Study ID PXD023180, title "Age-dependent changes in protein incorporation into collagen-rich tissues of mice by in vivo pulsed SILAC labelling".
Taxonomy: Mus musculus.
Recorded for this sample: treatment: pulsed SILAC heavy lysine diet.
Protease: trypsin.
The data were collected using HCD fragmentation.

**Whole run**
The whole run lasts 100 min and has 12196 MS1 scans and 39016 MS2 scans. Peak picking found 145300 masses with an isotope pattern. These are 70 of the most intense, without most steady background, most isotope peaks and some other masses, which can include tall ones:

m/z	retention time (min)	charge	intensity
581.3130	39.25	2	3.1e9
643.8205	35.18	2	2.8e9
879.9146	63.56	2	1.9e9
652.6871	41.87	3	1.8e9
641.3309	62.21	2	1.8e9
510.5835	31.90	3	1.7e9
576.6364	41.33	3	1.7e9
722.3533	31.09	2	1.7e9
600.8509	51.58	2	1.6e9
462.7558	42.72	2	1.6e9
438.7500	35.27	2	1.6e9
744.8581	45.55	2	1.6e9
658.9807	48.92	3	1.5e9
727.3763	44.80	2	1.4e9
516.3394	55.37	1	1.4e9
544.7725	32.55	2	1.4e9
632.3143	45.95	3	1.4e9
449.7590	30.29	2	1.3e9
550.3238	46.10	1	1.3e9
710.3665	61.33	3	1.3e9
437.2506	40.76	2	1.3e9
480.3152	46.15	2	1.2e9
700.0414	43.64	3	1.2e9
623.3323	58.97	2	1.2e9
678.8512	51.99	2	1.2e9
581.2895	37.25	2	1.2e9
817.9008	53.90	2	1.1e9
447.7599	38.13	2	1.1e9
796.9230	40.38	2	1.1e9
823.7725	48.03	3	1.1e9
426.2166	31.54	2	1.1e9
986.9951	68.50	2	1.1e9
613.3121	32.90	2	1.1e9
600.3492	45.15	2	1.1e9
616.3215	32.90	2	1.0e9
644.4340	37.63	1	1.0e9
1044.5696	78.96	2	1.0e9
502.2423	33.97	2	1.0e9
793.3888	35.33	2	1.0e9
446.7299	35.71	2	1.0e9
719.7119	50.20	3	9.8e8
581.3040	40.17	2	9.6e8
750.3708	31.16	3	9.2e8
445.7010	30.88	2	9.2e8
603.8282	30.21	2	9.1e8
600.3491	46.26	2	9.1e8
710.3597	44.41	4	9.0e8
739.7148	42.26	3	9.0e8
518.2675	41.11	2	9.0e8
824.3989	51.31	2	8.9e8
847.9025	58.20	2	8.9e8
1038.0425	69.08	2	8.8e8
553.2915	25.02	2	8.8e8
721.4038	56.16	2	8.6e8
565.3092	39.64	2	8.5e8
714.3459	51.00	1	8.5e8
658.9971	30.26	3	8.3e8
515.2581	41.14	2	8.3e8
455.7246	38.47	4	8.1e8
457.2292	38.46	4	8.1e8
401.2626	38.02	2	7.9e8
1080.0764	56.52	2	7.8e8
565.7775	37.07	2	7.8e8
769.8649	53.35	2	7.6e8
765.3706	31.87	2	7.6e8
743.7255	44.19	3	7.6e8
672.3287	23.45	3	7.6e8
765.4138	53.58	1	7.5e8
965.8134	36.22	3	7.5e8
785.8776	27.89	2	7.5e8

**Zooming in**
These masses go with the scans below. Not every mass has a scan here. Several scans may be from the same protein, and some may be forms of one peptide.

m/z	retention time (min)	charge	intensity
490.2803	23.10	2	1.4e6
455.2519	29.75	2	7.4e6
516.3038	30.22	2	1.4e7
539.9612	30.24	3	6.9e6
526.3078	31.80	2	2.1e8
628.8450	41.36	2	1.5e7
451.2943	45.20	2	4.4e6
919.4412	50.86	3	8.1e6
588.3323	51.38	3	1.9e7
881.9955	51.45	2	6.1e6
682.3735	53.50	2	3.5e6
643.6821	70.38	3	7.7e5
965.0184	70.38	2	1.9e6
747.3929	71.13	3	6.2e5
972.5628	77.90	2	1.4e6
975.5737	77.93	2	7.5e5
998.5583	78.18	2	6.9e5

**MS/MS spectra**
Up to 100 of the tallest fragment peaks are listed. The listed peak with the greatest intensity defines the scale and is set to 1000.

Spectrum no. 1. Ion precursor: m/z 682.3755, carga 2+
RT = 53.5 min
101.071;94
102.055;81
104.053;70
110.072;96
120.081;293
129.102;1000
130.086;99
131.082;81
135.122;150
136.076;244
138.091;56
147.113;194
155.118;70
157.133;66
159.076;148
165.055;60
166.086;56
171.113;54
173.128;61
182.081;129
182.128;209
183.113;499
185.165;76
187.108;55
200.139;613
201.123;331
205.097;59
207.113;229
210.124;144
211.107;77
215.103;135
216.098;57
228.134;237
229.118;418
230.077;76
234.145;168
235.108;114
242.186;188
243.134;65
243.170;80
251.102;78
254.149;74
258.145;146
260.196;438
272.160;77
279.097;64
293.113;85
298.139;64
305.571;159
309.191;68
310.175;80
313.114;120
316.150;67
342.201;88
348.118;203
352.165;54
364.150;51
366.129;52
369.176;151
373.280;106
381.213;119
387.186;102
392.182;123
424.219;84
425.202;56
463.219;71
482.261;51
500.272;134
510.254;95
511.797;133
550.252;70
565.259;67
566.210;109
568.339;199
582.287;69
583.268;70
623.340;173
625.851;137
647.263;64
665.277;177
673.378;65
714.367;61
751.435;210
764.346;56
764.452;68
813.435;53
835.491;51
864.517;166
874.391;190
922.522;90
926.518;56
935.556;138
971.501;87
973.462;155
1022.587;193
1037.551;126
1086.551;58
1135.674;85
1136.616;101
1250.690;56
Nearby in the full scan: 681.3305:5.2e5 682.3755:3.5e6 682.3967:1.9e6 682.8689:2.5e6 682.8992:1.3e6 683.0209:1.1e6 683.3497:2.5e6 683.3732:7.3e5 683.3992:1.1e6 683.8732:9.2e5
Peak labels: 260.20 [y_2], 373.28 [y_3], 764.45 [y_6], 835.49 [y_7], 922.52 [y_8], 1037.55 [y_9], 1136.62 [y_10], 228.13 [b_2], 242.19 [y_2-H2O], 243.17 [y_2-NH3], 210.12 [b_2-H2O], 211.11 [b_2-NH3], 309.19 [b_3-H2O], 310.18 [b_3-NH3], 424.22 [b_4-H2O], 425.20 [b_4-NH3], 582.29 [b_6-H2O], 583.27 [b_6-NH3], 874.39 [b_8-H2O], 973.46 [b_9-H2O], 1086.55 [b_10-H2O], 101.07 [a_1], 200.14 [a_2], 342.20 [EVI internal], 364.15 [AYE internal], 392.18 [YEV internal], 463.22 [AYEV internal], 102.06 [Imm-E], 136.08 [Imm-Y]
Proposed sequence: QVVDSAYEVIKL
Match probability: 0.99

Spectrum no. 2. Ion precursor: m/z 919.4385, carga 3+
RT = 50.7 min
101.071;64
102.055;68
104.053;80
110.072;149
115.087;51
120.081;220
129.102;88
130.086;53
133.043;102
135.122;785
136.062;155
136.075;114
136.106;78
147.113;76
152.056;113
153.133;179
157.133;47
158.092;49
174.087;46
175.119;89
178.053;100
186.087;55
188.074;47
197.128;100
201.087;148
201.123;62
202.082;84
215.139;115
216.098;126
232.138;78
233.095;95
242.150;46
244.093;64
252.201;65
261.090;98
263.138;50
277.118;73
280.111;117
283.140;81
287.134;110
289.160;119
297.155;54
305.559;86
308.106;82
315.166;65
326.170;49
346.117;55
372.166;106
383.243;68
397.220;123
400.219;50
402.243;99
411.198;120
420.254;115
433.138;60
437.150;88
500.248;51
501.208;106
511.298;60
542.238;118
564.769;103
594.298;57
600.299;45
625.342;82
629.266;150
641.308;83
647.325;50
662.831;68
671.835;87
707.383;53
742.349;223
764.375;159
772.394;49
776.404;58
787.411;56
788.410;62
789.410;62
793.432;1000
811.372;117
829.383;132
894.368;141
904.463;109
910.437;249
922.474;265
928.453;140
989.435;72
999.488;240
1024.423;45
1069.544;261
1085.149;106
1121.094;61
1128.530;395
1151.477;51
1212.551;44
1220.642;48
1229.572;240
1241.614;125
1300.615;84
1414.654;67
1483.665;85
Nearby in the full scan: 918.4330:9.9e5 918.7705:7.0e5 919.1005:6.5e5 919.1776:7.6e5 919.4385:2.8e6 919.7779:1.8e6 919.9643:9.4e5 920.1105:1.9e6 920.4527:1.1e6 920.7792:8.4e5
Peak labels: 153.13 [y_1], 252.20 [y_2], 383.24 [y_3], 511.30 [y_4], 625.34 [y_5], 793.43 [y_7], 397.22 [y_7²⁺], 922.47 [y_8], 1069.54 [y_9], 1229.57 [y_10], 1300.62 [y_11], 1414.65 [y_12], 372.17 [b_3], 501.21 [b_4], 629.27 [b_5], 742.35 [b_6], 829.38 [b_7], 928.45 [b_8], 999.49 [b_9], 500.25 [b_9²⁺], 1128.53 [b_10], 564.77 [b_10²⁺], 1241.61 [b_11], 671.84 [b_12²⁺], 764.38 [b_14²⁺], 135.12 [y_1-H2O], 136.11 [y_1-NH3], 776.40 [y_7-NH3], 904.46 [y_8-H2O], 1212.55 [y_10-NH3], 811.37 [b_7-H2O], 910.44 [b_8-H2O], 662.83 [b_12-H2O²⁺], 158.09 [NA-CO internal], 186.09 [NA internal], 197.13 [IT-H2O internal], 201.09 [AE internal], 201.12 [LS internal], 215.14 [IT internal], 216.10 [TN internal], 242.15 [QL internal], 277.12 [FE internal], 280.11 [C(cam)F-CO internal], 283.14 [PAN internal], 287.13 [TNA internal], 308.11 [C(cam)F internal], 346.12 [NAC(cam) internal], 400.22 [ITNA internal], 411.20 [PANQ internal], 437.15 [C(cam)FE internal], 542.24 [PANQM internal], 641.31 [PANQMV internal], 101.07 [Imm-Q], 102.06 [Imm-E], 104.05 [Imm-M], 110.07 [Imm-H], 120.08 [Imm-F], 133.04 [Imm-C(cam)], 136.08 [Imm-Y]
Proposed sequence: AYHEQLSVAEITNAC(cam)FEPANQMVK(+6)
Match probability: 0.99

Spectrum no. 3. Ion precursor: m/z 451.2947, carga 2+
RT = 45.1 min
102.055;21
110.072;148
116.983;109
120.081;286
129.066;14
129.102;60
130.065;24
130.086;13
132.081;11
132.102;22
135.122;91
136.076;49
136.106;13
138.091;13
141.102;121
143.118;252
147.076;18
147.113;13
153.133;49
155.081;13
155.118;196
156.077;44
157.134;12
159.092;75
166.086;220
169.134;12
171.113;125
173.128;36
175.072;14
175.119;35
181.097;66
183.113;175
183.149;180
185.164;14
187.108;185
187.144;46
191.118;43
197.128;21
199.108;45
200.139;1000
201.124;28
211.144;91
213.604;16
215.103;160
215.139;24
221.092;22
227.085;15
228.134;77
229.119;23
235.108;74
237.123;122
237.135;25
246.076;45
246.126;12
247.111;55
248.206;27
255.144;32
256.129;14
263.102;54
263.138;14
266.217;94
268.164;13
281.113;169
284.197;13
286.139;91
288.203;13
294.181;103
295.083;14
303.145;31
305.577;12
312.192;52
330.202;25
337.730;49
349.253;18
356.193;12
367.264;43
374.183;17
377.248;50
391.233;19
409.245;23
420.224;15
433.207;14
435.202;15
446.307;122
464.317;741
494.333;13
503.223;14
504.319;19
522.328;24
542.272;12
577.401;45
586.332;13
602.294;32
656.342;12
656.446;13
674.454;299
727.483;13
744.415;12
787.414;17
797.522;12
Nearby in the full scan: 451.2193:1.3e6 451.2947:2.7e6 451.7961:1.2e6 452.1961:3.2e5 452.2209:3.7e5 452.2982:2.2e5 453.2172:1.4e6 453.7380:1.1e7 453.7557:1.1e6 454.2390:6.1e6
Peak labels: 153.13 [y_1], 266.22 [y_2], 367.26 [y_3], 464.32 [y_4], 577.40 [y_5], 674.45 [y_6], 337.73 [y_6²⁺], 228.13 [b_2], 135.12 [y_1-H2O], 136.11 [y_1-NH3], 248.21 [y_2-H2O], 349.25 [y_3-H2O], 446.31 [y_4-H2O], 656.45 [y_6-H2O], 200.14 [a_2], 294.18 [IPT-H2O internal], 312.19 [IPT internal], 409.25 [PIPT internal], 522.33 [PIPTL internal]
Proposed sequence: NIPIPTLK(+6)
Match probability: 0.99

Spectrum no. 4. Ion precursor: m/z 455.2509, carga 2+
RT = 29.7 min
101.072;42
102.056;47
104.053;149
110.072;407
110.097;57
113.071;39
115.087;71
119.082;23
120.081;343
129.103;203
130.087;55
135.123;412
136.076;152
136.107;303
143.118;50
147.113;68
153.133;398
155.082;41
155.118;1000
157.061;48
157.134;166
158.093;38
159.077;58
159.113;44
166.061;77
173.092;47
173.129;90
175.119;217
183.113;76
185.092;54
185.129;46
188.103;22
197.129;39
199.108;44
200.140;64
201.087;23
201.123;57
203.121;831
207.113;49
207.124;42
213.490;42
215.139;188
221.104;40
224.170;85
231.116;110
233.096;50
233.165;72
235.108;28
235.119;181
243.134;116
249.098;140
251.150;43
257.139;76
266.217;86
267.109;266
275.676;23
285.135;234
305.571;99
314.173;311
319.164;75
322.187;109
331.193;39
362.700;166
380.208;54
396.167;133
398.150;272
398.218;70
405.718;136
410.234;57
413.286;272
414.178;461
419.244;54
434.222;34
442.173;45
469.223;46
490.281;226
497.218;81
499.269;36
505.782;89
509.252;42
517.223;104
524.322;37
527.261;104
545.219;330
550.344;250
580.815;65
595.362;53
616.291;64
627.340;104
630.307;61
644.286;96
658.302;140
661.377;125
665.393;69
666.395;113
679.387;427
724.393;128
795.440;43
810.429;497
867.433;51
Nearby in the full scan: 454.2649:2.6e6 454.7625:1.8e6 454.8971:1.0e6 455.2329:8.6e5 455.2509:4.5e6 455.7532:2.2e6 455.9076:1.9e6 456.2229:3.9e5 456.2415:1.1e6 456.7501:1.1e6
Peak labels: 153.13 [y_1], 266.22 [y_2], 413.29 [y_3], 550.34 [y_4], 275.68 [y_4²⁺], 679.39 [y_5], 810.43 [y_6], 405.72 [y_6²⁺], 231.12 [b_2], 497.22 [b_4], 644.29 [b_5], 135.12 [y_1-H2O], 136.11 [y_1-NH3], 661.38 [y_5-H2O], 331.19 [y_5-H2O²⁺], 203.12 [a_2], 469.22 [a_4], 616.29 [a_5], 396.17 [EHF-H2O internal], 398.15 [MEH internal], 398.22 [HFI internal], 414.18 [EHF internal], 527.26 [EHFI internal], 545.22 [MEHF internal], 102.06 [Imm-E], 104.05 [Imm-M], 110.07 [Imm-H], 120.08 [Imm-F]
Proposed sequence: VMEHFIK(+6)
Match probability: 0.99

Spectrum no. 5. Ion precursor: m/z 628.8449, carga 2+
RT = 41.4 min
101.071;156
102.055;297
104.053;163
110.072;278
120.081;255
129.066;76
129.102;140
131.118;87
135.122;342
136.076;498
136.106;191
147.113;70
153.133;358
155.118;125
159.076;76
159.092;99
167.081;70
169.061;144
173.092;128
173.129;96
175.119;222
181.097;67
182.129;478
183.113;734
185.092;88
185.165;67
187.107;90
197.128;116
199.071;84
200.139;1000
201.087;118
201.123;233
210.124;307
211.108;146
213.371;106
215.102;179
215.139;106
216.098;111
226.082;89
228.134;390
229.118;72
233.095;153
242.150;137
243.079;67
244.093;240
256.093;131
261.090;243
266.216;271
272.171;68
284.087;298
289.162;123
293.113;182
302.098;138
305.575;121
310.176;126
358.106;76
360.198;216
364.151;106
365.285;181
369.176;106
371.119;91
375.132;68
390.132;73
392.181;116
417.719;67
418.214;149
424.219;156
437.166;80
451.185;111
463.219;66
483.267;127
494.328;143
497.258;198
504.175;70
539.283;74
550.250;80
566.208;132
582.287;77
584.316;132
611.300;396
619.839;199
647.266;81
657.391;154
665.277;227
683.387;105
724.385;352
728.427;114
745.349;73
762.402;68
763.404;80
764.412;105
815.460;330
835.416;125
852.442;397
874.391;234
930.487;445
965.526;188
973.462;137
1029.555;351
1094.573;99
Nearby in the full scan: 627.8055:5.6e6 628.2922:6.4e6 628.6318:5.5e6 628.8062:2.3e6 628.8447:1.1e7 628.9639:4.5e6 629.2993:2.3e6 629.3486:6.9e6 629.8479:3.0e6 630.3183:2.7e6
Against scan 1, this peptide measures about 107.06 Da lighter. Recurring here: that scan's b_2. Moved by the same mass: that scan's y_2 to 153.13 (y_1 here), y_3 to 266.22 (y_2 here), y_6 to 657.39 (y_5 here), y_7 to 728.43 (y_6 here), y_8 to 815.46 (y_7 here).
Peak labels: 153.13 [y_1], 266.22 [y_2], 365.29 [y_3], 494.33 [y_4], 657.39 [y_5], 728.43 [y_6], 815.46 [y_7], 930.49 [y_8], 1029.56 [y_9], 228.13 [b_2], 135.12 [y_1-H2O], 136.11 [y_1-NH3], 210.12 [b_2-H2O], 211.11 [b_2-NH3], 310.18 [b_3-NH3], 424.22 [b_4-H2O], 582.29 [b_6-H2O], 745.35 [b_7-H2O], 874.39 [b_8-H2O], 973.46 [b_9-H2O], 101.07 [a_1], 200.14 [a_2], 619.84 [p-H2O²⁺], 364.15 [AYE internal], 392.18 [YEV internal], 437.17 [DSAY internal], 451.19 [SAYE internal], 463.22 [AYEV internal], 102.06 [Imm-E], 136.08 [Imm-Y]
Proposed sequence: QVVDSAYEVIK(+6)
Match probability: 0.99

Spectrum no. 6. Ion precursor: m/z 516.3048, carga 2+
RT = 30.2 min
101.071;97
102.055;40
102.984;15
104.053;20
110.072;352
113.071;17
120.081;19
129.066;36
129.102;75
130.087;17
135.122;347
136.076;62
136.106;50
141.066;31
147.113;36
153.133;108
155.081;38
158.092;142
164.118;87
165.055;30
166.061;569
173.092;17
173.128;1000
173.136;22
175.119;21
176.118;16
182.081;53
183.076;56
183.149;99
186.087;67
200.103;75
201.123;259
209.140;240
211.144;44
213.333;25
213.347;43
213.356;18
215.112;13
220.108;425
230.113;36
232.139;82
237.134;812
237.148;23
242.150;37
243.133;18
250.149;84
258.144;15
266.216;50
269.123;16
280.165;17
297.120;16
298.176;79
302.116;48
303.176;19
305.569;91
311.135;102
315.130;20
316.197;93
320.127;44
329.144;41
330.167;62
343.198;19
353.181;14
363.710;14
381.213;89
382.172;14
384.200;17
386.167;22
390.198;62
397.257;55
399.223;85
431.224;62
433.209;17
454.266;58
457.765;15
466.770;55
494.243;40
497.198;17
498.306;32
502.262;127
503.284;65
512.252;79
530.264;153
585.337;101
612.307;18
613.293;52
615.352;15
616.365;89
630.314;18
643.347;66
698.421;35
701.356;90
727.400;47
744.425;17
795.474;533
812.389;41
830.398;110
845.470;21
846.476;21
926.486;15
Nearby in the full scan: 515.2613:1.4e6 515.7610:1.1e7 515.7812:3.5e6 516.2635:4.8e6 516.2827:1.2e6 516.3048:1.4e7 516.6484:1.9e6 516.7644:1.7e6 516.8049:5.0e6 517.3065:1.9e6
Peak labels: 153.13 [y_1], 266.22 [y_2], 397.26 [y_3], 498.31 [y_4], 585.34 [y_5], 698.42 [y_6], 795.47 [y_7], 466.77 [y_8²⁺], 237.13 [b_2], 135.12 [y_1-H2O], 136.11 [y_1-NH3], 457.77 [y_8-H2O²⁺], 209.14 [a_2], 280.17 [PIS-H2O internal], 298.18 [PIS internal], 302.12 [STM-H2O internal], 320.13 [STM internal], 399.22 [PIST internal], 433.21 [ISTM internal], 530.26 [PISTM internal], 643.35 [PISTMI internal], 104.05 [Imm-M], 110.07 [Imm-H]
Proposed sequence: VHPISTMIK(+6)
Match probability: 0.99

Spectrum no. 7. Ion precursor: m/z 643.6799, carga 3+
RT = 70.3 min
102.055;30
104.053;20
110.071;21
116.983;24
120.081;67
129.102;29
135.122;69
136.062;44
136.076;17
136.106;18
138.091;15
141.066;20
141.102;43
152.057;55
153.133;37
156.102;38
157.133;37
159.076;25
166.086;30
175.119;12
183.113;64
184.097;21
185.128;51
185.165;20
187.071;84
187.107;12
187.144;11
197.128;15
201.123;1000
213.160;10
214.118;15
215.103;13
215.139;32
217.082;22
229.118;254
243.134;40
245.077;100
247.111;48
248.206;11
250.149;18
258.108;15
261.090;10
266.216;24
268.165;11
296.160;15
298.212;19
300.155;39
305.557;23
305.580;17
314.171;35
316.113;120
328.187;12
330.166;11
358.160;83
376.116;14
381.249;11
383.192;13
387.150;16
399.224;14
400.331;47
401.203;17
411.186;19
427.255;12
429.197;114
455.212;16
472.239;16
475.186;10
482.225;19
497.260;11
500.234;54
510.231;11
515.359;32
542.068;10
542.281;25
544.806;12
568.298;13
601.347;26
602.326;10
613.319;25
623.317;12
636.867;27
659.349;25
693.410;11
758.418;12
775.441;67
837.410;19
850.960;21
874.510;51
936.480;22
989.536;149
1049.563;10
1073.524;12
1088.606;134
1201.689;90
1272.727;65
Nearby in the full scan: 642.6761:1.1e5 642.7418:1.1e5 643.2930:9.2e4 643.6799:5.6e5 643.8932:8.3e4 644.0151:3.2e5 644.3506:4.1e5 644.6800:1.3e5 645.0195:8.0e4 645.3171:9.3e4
Peak labels: 153.13 [y_1], 266.22 [y_2], 400.33 [y_3], 515.36 [y_4], 775.44 [y_6], 874.51 [y_7], 989.54 [y_8], 1088.61 [y_9], 544.81 [y_9²⁺], 1201.69 [y_10], 601.35 [y_10²⁺], 1272.73 [y_11], 636.87 [y_11²⁺], 693.41 [y_12²⁺], 850.96 [y_15²⁺], 229.12 [b_2], 300.16 [b_3], 135.12 [y_1-H2O], 136.11 [y_1-NH3], 248.21 [y_2-H2O], 758.42 [y_6-NH3], 201.12 [a_2], 157.13 [LA-CO internal], 159.08 [AD-CO internal], 185.13 [LA internal], 185.17 [LV-CO internal], 187.07 [AD internal], 187.11 [VD-CO internal], 213.16 [LV internal], 215.10 [VD internal], 215.14 [EL-CO internal], 217.08 [DE-CO internal], 243.13 [EL internal], 245.08 [DE internal], 250.15 [DK(+6) internal], 261.09 [ME internal], 296.16 [ELA-H2O internal], 298.21 [LAL internal], 314.17 [ELA internal], 316.11 [ADE internal], 328.19 [LVD internal], 358.16 [DEL internal], 376.12 [MED internal], 399.22 [ALVD internal], 427.26 [ELAL internal], 429.20 [LADE internal], 475.19 [DVME internal], 510.23 [MEDK(+6) internal], 102.06 [Imm-E], 104.05 [Imm-M]
Proposed sequence: DLADELALVDVMEDK(+6)LK(+6)
Match probability: 0.98

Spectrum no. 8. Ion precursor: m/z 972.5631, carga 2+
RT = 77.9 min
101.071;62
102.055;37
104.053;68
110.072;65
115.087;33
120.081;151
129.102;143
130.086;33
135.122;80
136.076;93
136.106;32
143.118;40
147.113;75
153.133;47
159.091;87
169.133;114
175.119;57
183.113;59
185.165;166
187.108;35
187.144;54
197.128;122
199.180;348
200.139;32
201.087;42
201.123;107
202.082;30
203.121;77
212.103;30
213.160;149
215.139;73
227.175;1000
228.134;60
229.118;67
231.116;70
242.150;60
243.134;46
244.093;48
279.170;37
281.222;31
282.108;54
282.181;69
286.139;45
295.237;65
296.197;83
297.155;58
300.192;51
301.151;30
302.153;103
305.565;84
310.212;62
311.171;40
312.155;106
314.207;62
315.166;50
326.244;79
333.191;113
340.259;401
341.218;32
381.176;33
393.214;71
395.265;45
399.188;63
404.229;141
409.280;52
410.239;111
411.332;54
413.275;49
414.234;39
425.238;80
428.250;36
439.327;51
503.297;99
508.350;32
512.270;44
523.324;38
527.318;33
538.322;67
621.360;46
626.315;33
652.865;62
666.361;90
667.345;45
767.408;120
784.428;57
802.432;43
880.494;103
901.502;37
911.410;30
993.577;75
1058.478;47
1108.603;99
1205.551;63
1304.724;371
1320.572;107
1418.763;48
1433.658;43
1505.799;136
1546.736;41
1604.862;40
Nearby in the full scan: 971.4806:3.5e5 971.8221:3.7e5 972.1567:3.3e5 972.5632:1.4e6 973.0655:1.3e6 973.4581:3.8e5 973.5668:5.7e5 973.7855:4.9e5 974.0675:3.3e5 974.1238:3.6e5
Peak labels: 147.11 [y_1], 333.19 [y_2], 404.23 [y_3], 503.30 [y_4], 666.36 [y_5], 767.41 [y_6], 880.49 [y_7], 993.58 [y_8], 1108.60 [y_9], 1304.72 [y_11], 652.87 [y_11²⁺], 1418.76 [y_12], 1505.80 [y_13], 1604.86 [y_14], 227.18 [b_2], 340.26 [b_3], 439.33 [b_4], 129.10 [y_1-H2O], 130.09 [y_1-NH3], 508.35 [b_5-H2O], 199.18 [a_2], 411.33 [a_4], 169.13 [PV-CO internal], 185.17 [IV-CO internal], 187.11 [VS internal], 187.14 [LT-CO internal], 197.13 [PV internal], 201.12 [DI-CO internal], 202.08 [SN internal], 212.10 [NP internal], 213.16 [IV internal], 215.14 [LT internal], 229.12 [DI internal], 282.18 [IVS-H2O internal], 300.19 [IVS internal], 301.15 [VSN internal], 311.17 [NPV internal], 312.16 [PVD internal], 326.24 [LIV internal], 413.28 [LIVS internal], 414.23 [IVSN internal], 425.24 [PVDI internal], 538.32 [PVDIL internal], 136.08 [Imm-Y], 159.09 [Imm-W]
Proposed sequence: LLIVSNPVDILTYVAWK
Match probability: 0.99

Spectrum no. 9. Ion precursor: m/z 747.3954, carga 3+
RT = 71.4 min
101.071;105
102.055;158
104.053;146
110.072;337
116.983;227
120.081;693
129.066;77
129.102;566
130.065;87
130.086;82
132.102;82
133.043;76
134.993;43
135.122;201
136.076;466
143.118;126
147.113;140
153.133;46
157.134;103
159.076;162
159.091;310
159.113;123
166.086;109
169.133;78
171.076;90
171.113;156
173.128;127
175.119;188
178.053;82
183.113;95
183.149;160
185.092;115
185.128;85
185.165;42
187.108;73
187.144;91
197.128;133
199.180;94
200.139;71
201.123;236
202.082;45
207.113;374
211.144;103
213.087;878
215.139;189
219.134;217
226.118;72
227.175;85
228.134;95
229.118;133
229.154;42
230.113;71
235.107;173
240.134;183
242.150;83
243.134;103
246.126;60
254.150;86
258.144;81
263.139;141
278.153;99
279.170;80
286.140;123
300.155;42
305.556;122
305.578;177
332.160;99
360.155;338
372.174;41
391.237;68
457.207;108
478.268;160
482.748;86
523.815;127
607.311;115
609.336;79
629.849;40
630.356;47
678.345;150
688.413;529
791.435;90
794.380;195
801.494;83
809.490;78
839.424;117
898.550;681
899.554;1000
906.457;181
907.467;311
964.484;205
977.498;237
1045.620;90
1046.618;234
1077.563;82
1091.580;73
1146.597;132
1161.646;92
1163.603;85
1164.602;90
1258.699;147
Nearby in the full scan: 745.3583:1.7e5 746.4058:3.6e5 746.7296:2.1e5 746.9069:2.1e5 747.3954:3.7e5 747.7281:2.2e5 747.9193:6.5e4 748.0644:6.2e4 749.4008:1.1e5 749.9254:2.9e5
Peak labels: 147.11 [y_1], 278.15 [y_2], 391.24 [y_3], 478.27 [y_4], 607.31 [y_5], 678.35 [y_6], 791.44 [y_7], 906.46 [y_8], 977.50 [y_9], 1163.60 [y_11], 794.38 [b_7], 907.47 [b_8], 964.48 [b_9], 482.75 [b_9²⁺], 1077.56 [b_10], 1164.60 [b_11], 129.10 [y_1-H2O], 130.09 [y_1-NH3], 332.16 [b_3-NH3], 1146.60 [b_11-H2O], 240.13 [GLS-H2O internal], 242.15 [AIG internal], 258.14 [GLS internal], 286.14 [VAD internal], 300.16 [ADL internal], 102.06 [Imm-E], 104.05 [Imm-M], 136.08 [Imm-Y], 159.09 [Imm-W]
Proposed sequence: KGYTSWAIGLSVADLAESIMK
Match probability: 0.99

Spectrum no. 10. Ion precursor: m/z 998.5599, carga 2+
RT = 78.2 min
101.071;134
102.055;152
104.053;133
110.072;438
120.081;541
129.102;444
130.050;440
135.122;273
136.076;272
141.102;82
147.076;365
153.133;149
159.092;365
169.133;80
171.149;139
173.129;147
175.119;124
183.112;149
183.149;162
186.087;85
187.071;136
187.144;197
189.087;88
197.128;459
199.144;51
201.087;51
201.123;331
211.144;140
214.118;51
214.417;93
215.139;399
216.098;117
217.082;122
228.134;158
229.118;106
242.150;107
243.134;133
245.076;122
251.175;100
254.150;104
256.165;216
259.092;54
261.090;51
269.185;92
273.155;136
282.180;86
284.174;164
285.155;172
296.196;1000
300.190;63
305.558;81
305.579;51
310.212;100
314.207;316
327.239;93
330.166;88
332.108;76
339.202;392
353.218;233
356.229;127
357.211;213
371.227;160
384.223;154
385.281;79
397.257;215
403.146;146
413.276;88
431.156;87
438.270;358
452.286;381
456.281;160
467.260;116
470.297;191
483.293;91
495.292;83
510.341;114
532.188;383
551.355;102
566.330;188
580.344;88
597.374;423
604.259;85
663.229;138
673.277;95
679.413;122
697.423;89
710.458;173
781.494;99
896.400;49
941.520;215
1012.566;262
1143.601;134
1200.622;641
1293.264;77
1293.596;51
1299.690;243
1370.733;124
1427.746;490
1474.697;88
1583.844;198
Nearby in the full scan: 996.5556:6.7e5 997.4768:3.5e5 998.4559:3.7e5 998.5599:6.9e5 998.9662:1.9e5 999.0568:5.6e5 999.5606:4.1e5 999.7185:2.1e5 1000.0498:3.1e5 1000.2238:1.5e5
Peak labels: 153.13 [y_1], 284.17 [y_2], 397.26 [y_3], 510.34 [y_4], 597.37 [y_5], 710.46 [y_6], 781.49 [y_7], 941.52 [y_8], 1012.57 [y_9], 1143.60 [y_10], 1200.62 [y_11], 1299.69 [y_12], 1370.73 [y_13], 1427.75 [y_14], 1583.84 [y_16], 215.14 [b_2], 314.21 [b_3], 413.28 [b_4], 470.30 [b_5], 697.42 [b_8], 135.12 [y_1-H2O], 580.34 [y_5-NH3], 197.13 [b_2-H2O], 296.20 [b_3-H2O], 452.29 [b_5-H2O], 551.36 [b_6-H2O], 679.41 [b_8-H2O], 187.14 [a_2], 385.28 [a_4], 214.12 [GVG internal], 228.13 [VGA internal], 256.17 [VVG internal], 282.18 [TVV-H2O internal], 285.16 [GVGA internal], 300.19 [TVV internal], 357.21 [TVVG internal], 104.05 [Imm-M]
Proposed sequence: ITVVGVGAVGMAC(cam)AISILMK(+6)
Match probability: 0.99

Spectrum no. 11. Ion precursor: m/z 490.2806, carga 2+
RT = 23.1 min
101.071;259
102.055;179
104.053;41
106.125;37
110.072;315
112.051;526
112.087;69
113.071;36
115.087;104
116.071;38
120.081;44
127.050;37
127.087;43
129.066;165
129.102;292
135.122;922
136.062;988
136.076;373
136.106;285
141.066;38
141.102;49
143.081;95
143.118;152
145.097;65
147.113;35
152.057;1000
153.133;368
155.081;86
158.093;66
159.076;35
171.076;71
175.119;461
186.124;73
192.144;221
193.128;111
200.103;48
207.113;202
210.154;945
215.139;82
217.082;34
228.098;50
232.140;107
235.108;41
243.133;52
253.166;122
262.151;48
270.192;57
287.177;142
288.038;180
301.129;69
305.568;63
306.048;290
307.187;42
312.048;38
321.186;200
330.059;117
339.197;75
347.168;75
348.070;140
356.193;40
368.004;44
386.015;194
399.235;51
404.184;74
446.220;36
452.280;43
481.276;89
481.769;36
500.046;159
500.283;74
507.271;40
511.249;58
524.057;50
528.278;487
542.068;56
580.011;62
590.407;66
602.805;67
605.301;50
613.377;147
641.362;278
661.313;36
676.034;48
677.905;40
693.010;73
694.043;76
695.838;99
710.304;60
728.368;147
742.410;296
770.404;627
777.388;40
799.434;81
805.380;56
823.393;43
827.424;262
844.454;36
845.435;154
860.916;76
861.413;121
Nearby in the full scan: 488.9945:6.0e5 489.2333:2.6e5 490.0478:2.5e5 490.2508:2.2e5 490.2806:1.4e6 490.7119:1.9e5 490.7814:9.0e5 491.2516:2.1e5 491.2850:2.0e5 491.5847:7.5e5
Peak labels: 153.13 [y_1], 210.15 [y_2], 339.20 [y_3], 452.28 [y_4], 528.28 [b_4], 641.36 [b_5], 770.40 [b_6], 827.42 [b_7], 135.12 [y_1-H2O], 136.11 [y_1-NH3], 192.14 [y_2-H2O], 193.13 [y_2-NH3], 321.19 [y_3-H2O], 500.28 [a_4], 742.41 [a_6], 799.43 [a_7], 481.28 [p-H2O²⁺], 481.77 [p-NH3²⁺], 102.06 [Imm-E]
Proposed sequence: LLDWIEGK(+6)
Match probability: 0.90

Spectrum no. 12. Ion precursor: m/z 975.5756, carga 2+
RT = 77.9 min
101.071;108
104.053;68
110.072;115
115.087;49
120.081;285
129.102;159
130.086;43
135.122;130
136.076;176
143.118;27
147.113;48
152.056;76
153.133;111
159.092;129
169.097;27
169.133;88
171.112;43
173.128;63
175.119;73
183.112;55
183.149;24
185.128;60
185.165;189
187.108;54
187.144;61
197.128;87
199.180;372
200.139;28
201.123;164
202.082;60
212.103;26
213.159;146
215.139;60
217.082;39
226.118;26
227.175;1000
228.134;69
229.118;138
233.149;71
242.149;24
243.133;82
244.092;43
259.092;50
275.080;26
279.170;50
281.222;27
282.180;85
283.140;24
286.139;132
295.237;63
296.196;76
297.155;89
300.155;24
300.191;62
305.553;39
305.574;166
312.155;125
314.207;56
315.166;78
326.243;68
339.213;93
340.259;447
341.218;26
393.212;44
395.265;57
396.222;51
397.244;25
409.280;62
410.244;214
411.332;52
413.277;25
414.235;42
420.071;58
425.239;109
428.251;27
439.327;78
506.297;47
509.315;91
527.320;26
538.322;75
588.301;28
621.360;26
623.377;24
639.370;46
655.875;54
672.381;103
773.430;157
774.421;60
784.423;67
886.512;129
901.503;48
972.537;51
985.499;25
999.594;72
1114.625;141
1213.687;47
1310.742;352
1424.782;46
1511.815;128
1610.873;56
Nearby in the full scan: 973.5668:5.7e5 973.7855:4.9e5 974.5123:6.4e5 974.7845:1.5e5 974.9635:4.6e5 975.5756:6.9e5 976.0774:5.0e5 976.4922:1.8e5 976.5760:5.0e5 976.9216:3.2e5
Compared with scan 8, the neutral mass is about 6.03 Da heavier. Recurring here: scan 8's b_2, b_3 and b_4. Moved by the same mass: that scan's y_1 to 153.13, y_2 to 339.21, y_3 to 410.24, y_4 to 509.32, y_5 to 672.38.
Peak labels: 153.13 [y_1], 339.21 [y_2], 410.24 [y_3], 509.32 [y_4], 672.38 [y_5], 773.43 [y_6], 886.51 [y_7], 999.59 [y_8], 1114.63 [y_9], 1213.69 [y_10], 1310.74 [y_11], 655.88 [y_11²⁺], 1424.78 [y_12], 1511.82 [y_13], 1610.87 [y_14], 227.18 [b_2], 340.26 [b_3], 439.33 [b_4], 135.12 [y_1-H2O], 623.38 [b_6-NH3], 199.18 [a_2], 411.33 [a_4], 143.12 [VA-CO internal], 169.10 [VS-H2O internal], 169.13 [PV-CO internal], 171.11 [VA internal], 185.17 [IV-CO internal], 187.11 [VS internal], 187.14 [LT-CO internal], 197.13 [PV internal], 201.12 [DI-CO internal], 202.08 [SN internal], 212.10 [NP internal], 213.16 [IV internal], 215.14 [LT internal], 229.12 [DI internal], 282.18 [IVS-H2O internal], 300.19 [IVS internal], 312.16 [PVD internal], 326.24 [LIV internal], 413.28 [LIVS internal], 414.24 [IVSN internal], 425.24 [PVDI internal], 538.32 [PVDIL internal], 639.37 [PVDILT internal], 136.08 [Imm-Y], 159.09 [Imm-W]
Proposed sequence: LLIVSNPVDILTYVAWK(+6)
Match probability: 0.99

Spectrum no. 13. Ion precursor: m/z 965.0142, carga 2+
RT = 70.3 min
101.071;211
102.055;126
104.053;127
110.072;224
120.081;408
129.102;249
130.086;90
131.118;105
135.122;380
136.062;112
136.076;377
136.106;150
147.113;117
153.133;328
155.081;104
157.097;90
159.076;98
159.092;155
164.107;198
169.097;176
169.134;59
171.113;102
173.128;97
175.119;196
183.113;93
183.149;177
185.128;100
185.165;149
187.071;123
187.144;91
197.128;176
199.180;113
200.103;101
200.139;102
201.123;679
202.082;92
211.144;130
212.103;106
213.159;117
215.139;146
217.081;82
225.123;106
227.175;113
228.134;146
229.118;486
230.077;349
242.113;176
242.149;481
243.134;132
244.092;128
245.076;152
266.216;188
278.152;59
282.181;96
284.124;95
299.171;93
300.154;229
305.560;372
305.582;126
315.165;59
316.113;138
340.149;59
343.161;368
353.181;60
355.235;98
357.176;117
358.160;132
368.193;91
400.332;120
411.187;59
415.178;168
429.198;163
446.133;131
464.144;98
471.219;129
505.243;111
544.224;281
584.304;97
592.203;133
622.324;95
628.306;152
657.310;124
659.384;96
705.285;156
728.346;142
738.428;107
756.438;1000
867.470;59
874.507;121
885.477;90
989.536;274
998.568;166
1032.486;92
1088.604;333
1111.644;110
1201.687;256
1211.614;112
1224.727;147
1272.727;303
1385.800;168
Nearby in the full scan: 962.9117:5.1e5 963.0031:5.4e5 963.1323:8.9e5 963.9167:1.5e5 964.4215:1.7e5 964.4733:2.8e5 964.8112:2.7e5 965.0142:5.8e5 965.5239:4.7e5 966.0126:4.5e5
The same neutral mass as scan 7, in a different charge state and at about the same time. Shared peaks include scan 7's y_1, y_2, y_3, y_7, y_8, y_9, y_10 and y_11.
Peak labels: 153.13 [y_1], 266.22 [y_2], 400.33 [y_3], 874.51 [y_7], 989.54 [y_8], 1088.60 [y_9], 1201.69 [y_10], 1272.73 [y_11], 1385.80 [y_12], 229.12 [b_2], 300.15 [b_3], 415.18 [b_4], 544.22 [b_5], 657.31 [b_6], 728.35 [b_7], 135.12 [y_1-H2O], 136.11 [y_1-NH3], 201.12 [a_2], 316.11 [ADE internal], 340.15 [DEL-H2O internal], 358.16 [DEL internal], 429.20 [LADE internal], 102.06 [Imm-E], 104.05 [Imm-M]
Proposed sequence: DLADELALVDVMEDK(+6)LK(+6)
Match probability: 0.99

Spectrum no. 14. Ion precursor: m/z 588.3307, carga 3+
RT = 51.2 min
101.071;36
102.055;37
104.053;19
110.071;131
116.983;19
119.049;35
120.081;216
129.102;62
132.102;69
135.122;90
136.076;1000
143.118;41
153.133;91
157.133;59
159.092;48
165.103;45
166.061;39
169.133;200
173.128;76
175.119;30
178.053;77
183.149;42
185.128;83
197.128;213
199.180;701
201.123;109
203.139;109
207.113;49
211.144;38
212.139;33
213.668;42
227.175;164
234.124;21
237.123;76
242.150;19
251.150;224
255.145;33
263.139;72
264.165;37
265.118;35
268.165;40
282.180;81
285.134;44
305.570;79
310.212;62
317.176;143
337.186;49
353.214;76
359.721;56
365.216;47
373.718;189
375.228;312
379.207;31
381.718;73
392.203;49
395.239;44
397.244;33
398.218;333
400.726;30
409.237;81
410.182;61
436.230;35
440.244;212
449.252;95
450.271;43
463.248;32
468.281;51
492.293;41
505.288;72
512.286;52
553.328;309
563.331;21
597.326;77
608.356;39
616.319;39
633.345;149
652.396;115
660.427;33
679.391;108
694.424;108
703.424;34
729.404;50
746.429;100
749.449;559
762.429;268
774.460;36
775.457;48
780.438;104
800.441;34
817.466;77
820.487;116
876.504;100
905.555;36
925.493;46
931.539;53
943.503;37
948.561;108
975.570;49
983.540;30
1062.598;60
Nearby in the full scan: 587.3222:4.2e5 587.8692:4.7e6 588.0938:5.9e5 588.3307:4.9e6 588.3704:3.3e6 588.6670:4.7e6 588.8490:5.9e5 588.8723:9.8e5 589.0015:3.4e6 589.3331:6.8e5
Peak labels: 153.13 [y_1], 353.21 [y_3], 440.24 [y_4], 553.33 [y_5], 652.40 [y_6], 749.45 [y_7], 375.23 [y_7²⁺], 820.49 [y_8], 983.54 [y_9], 251.15 [b_2], 398.22 [b_3], 608.36 [b_5], 679.39 [b_6], 780.44 [b_7], 943.50 [b_8], 135.12 [y_1-H2O], 264.17 [y_2-H2O], 268.17 [y_5-H2O²⁺], 762.43 [b_7-H2O], 381.72 [b_7-H2O²⁺], 925.49 [b_8-H2O], 463.25 [b_8-H2O²⁺], 157.13 [LA-CO internal], 169.13 [PV-CO internal], 173.13 [IS-CO internal], 183.15 [PL-CO internal], 185.13 [LA internal], 197.13 [PV internal], 201.12 [IS internal], 211.14 [PL internal], 237.12 [TY-CO internal], 265.12 [TY internal], 282.18 [PLA internal], 285.13 [HF internal], 310.21 [PVI internal], 397.24 [PVIS internal], 468.28 [PVISA internal], 597.33 [PVISAE internal], 102.06 [Imm-E], 110.07 [Imm-H], 120.08 [Imm-F], 136.08 [Imm-Y]
Proposed sequence: IHFPLATYAPVISAEK(+6)
Match probability: 0.99

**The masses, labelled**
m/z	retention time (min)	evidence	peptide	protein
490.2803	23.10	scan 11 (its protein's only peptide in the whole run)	LLDWIEGK(+6)	Gak (rests on one peptide)
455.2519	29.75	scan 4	VMEHFIK(+6)	Hspa5
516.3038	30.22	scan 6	VHPISTMIK(+6)	Ldha
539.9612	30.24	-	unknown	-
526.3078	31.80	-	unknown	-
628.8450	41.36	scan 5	QVVDSAYEVIK(+6)	Ldha
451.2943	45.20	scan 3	NIPIPTLK(+6)	Tmod1 (or a close relative)
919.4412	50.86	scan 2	AYHEQLSVAEITNAC(cam)FEPANQMVK(+6)	Tuba1a (or a close relative)
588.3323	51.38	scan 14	IHFPLATYAPVISAEK(+6)	Tuba1a (or a close relative)
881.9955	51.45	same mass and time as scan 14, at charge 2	IHFPLATYAPVISAEK(+6)	Tuba1a (or a close relative)
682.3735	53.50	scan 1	QVVDSAYEVIKL	Ldha
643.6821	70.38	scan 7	DLADELALVDVMEDK(+6)LK(+6)	Ldha
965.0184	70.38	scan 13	DLADELALVDVMEDK(+6)LK(+6)	Ldha
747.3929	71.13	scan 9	KGYTSWAIGLSVADLAESIMK	Ldha
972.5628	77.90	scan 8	LLIVSNPVDILTYVAWK	Ldha
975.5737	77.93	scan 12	LLIVSNPVDILTYVAWK(+6)	Ldha
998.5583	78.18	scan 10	ITVVGVGAVGMAC(cam)AISILMK(+6)	Ldha

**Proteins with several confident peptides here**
- Scans 1, 5, 6, 7, 8, 9, 10, 12 and 13: 7 peptides of L-lactate dehydrogenase A chain (Ldha, P06151). These scans cover residues 23-59, 133-149, 233-265 and 270-278 of its 332 residues.
- Scans 2 and 14: 2 peptides of Tubulin alpha-1A chain (Tuba1a, P68369). These scans cover residues 265-304 of its 451 residues. Each could also come from a close relative.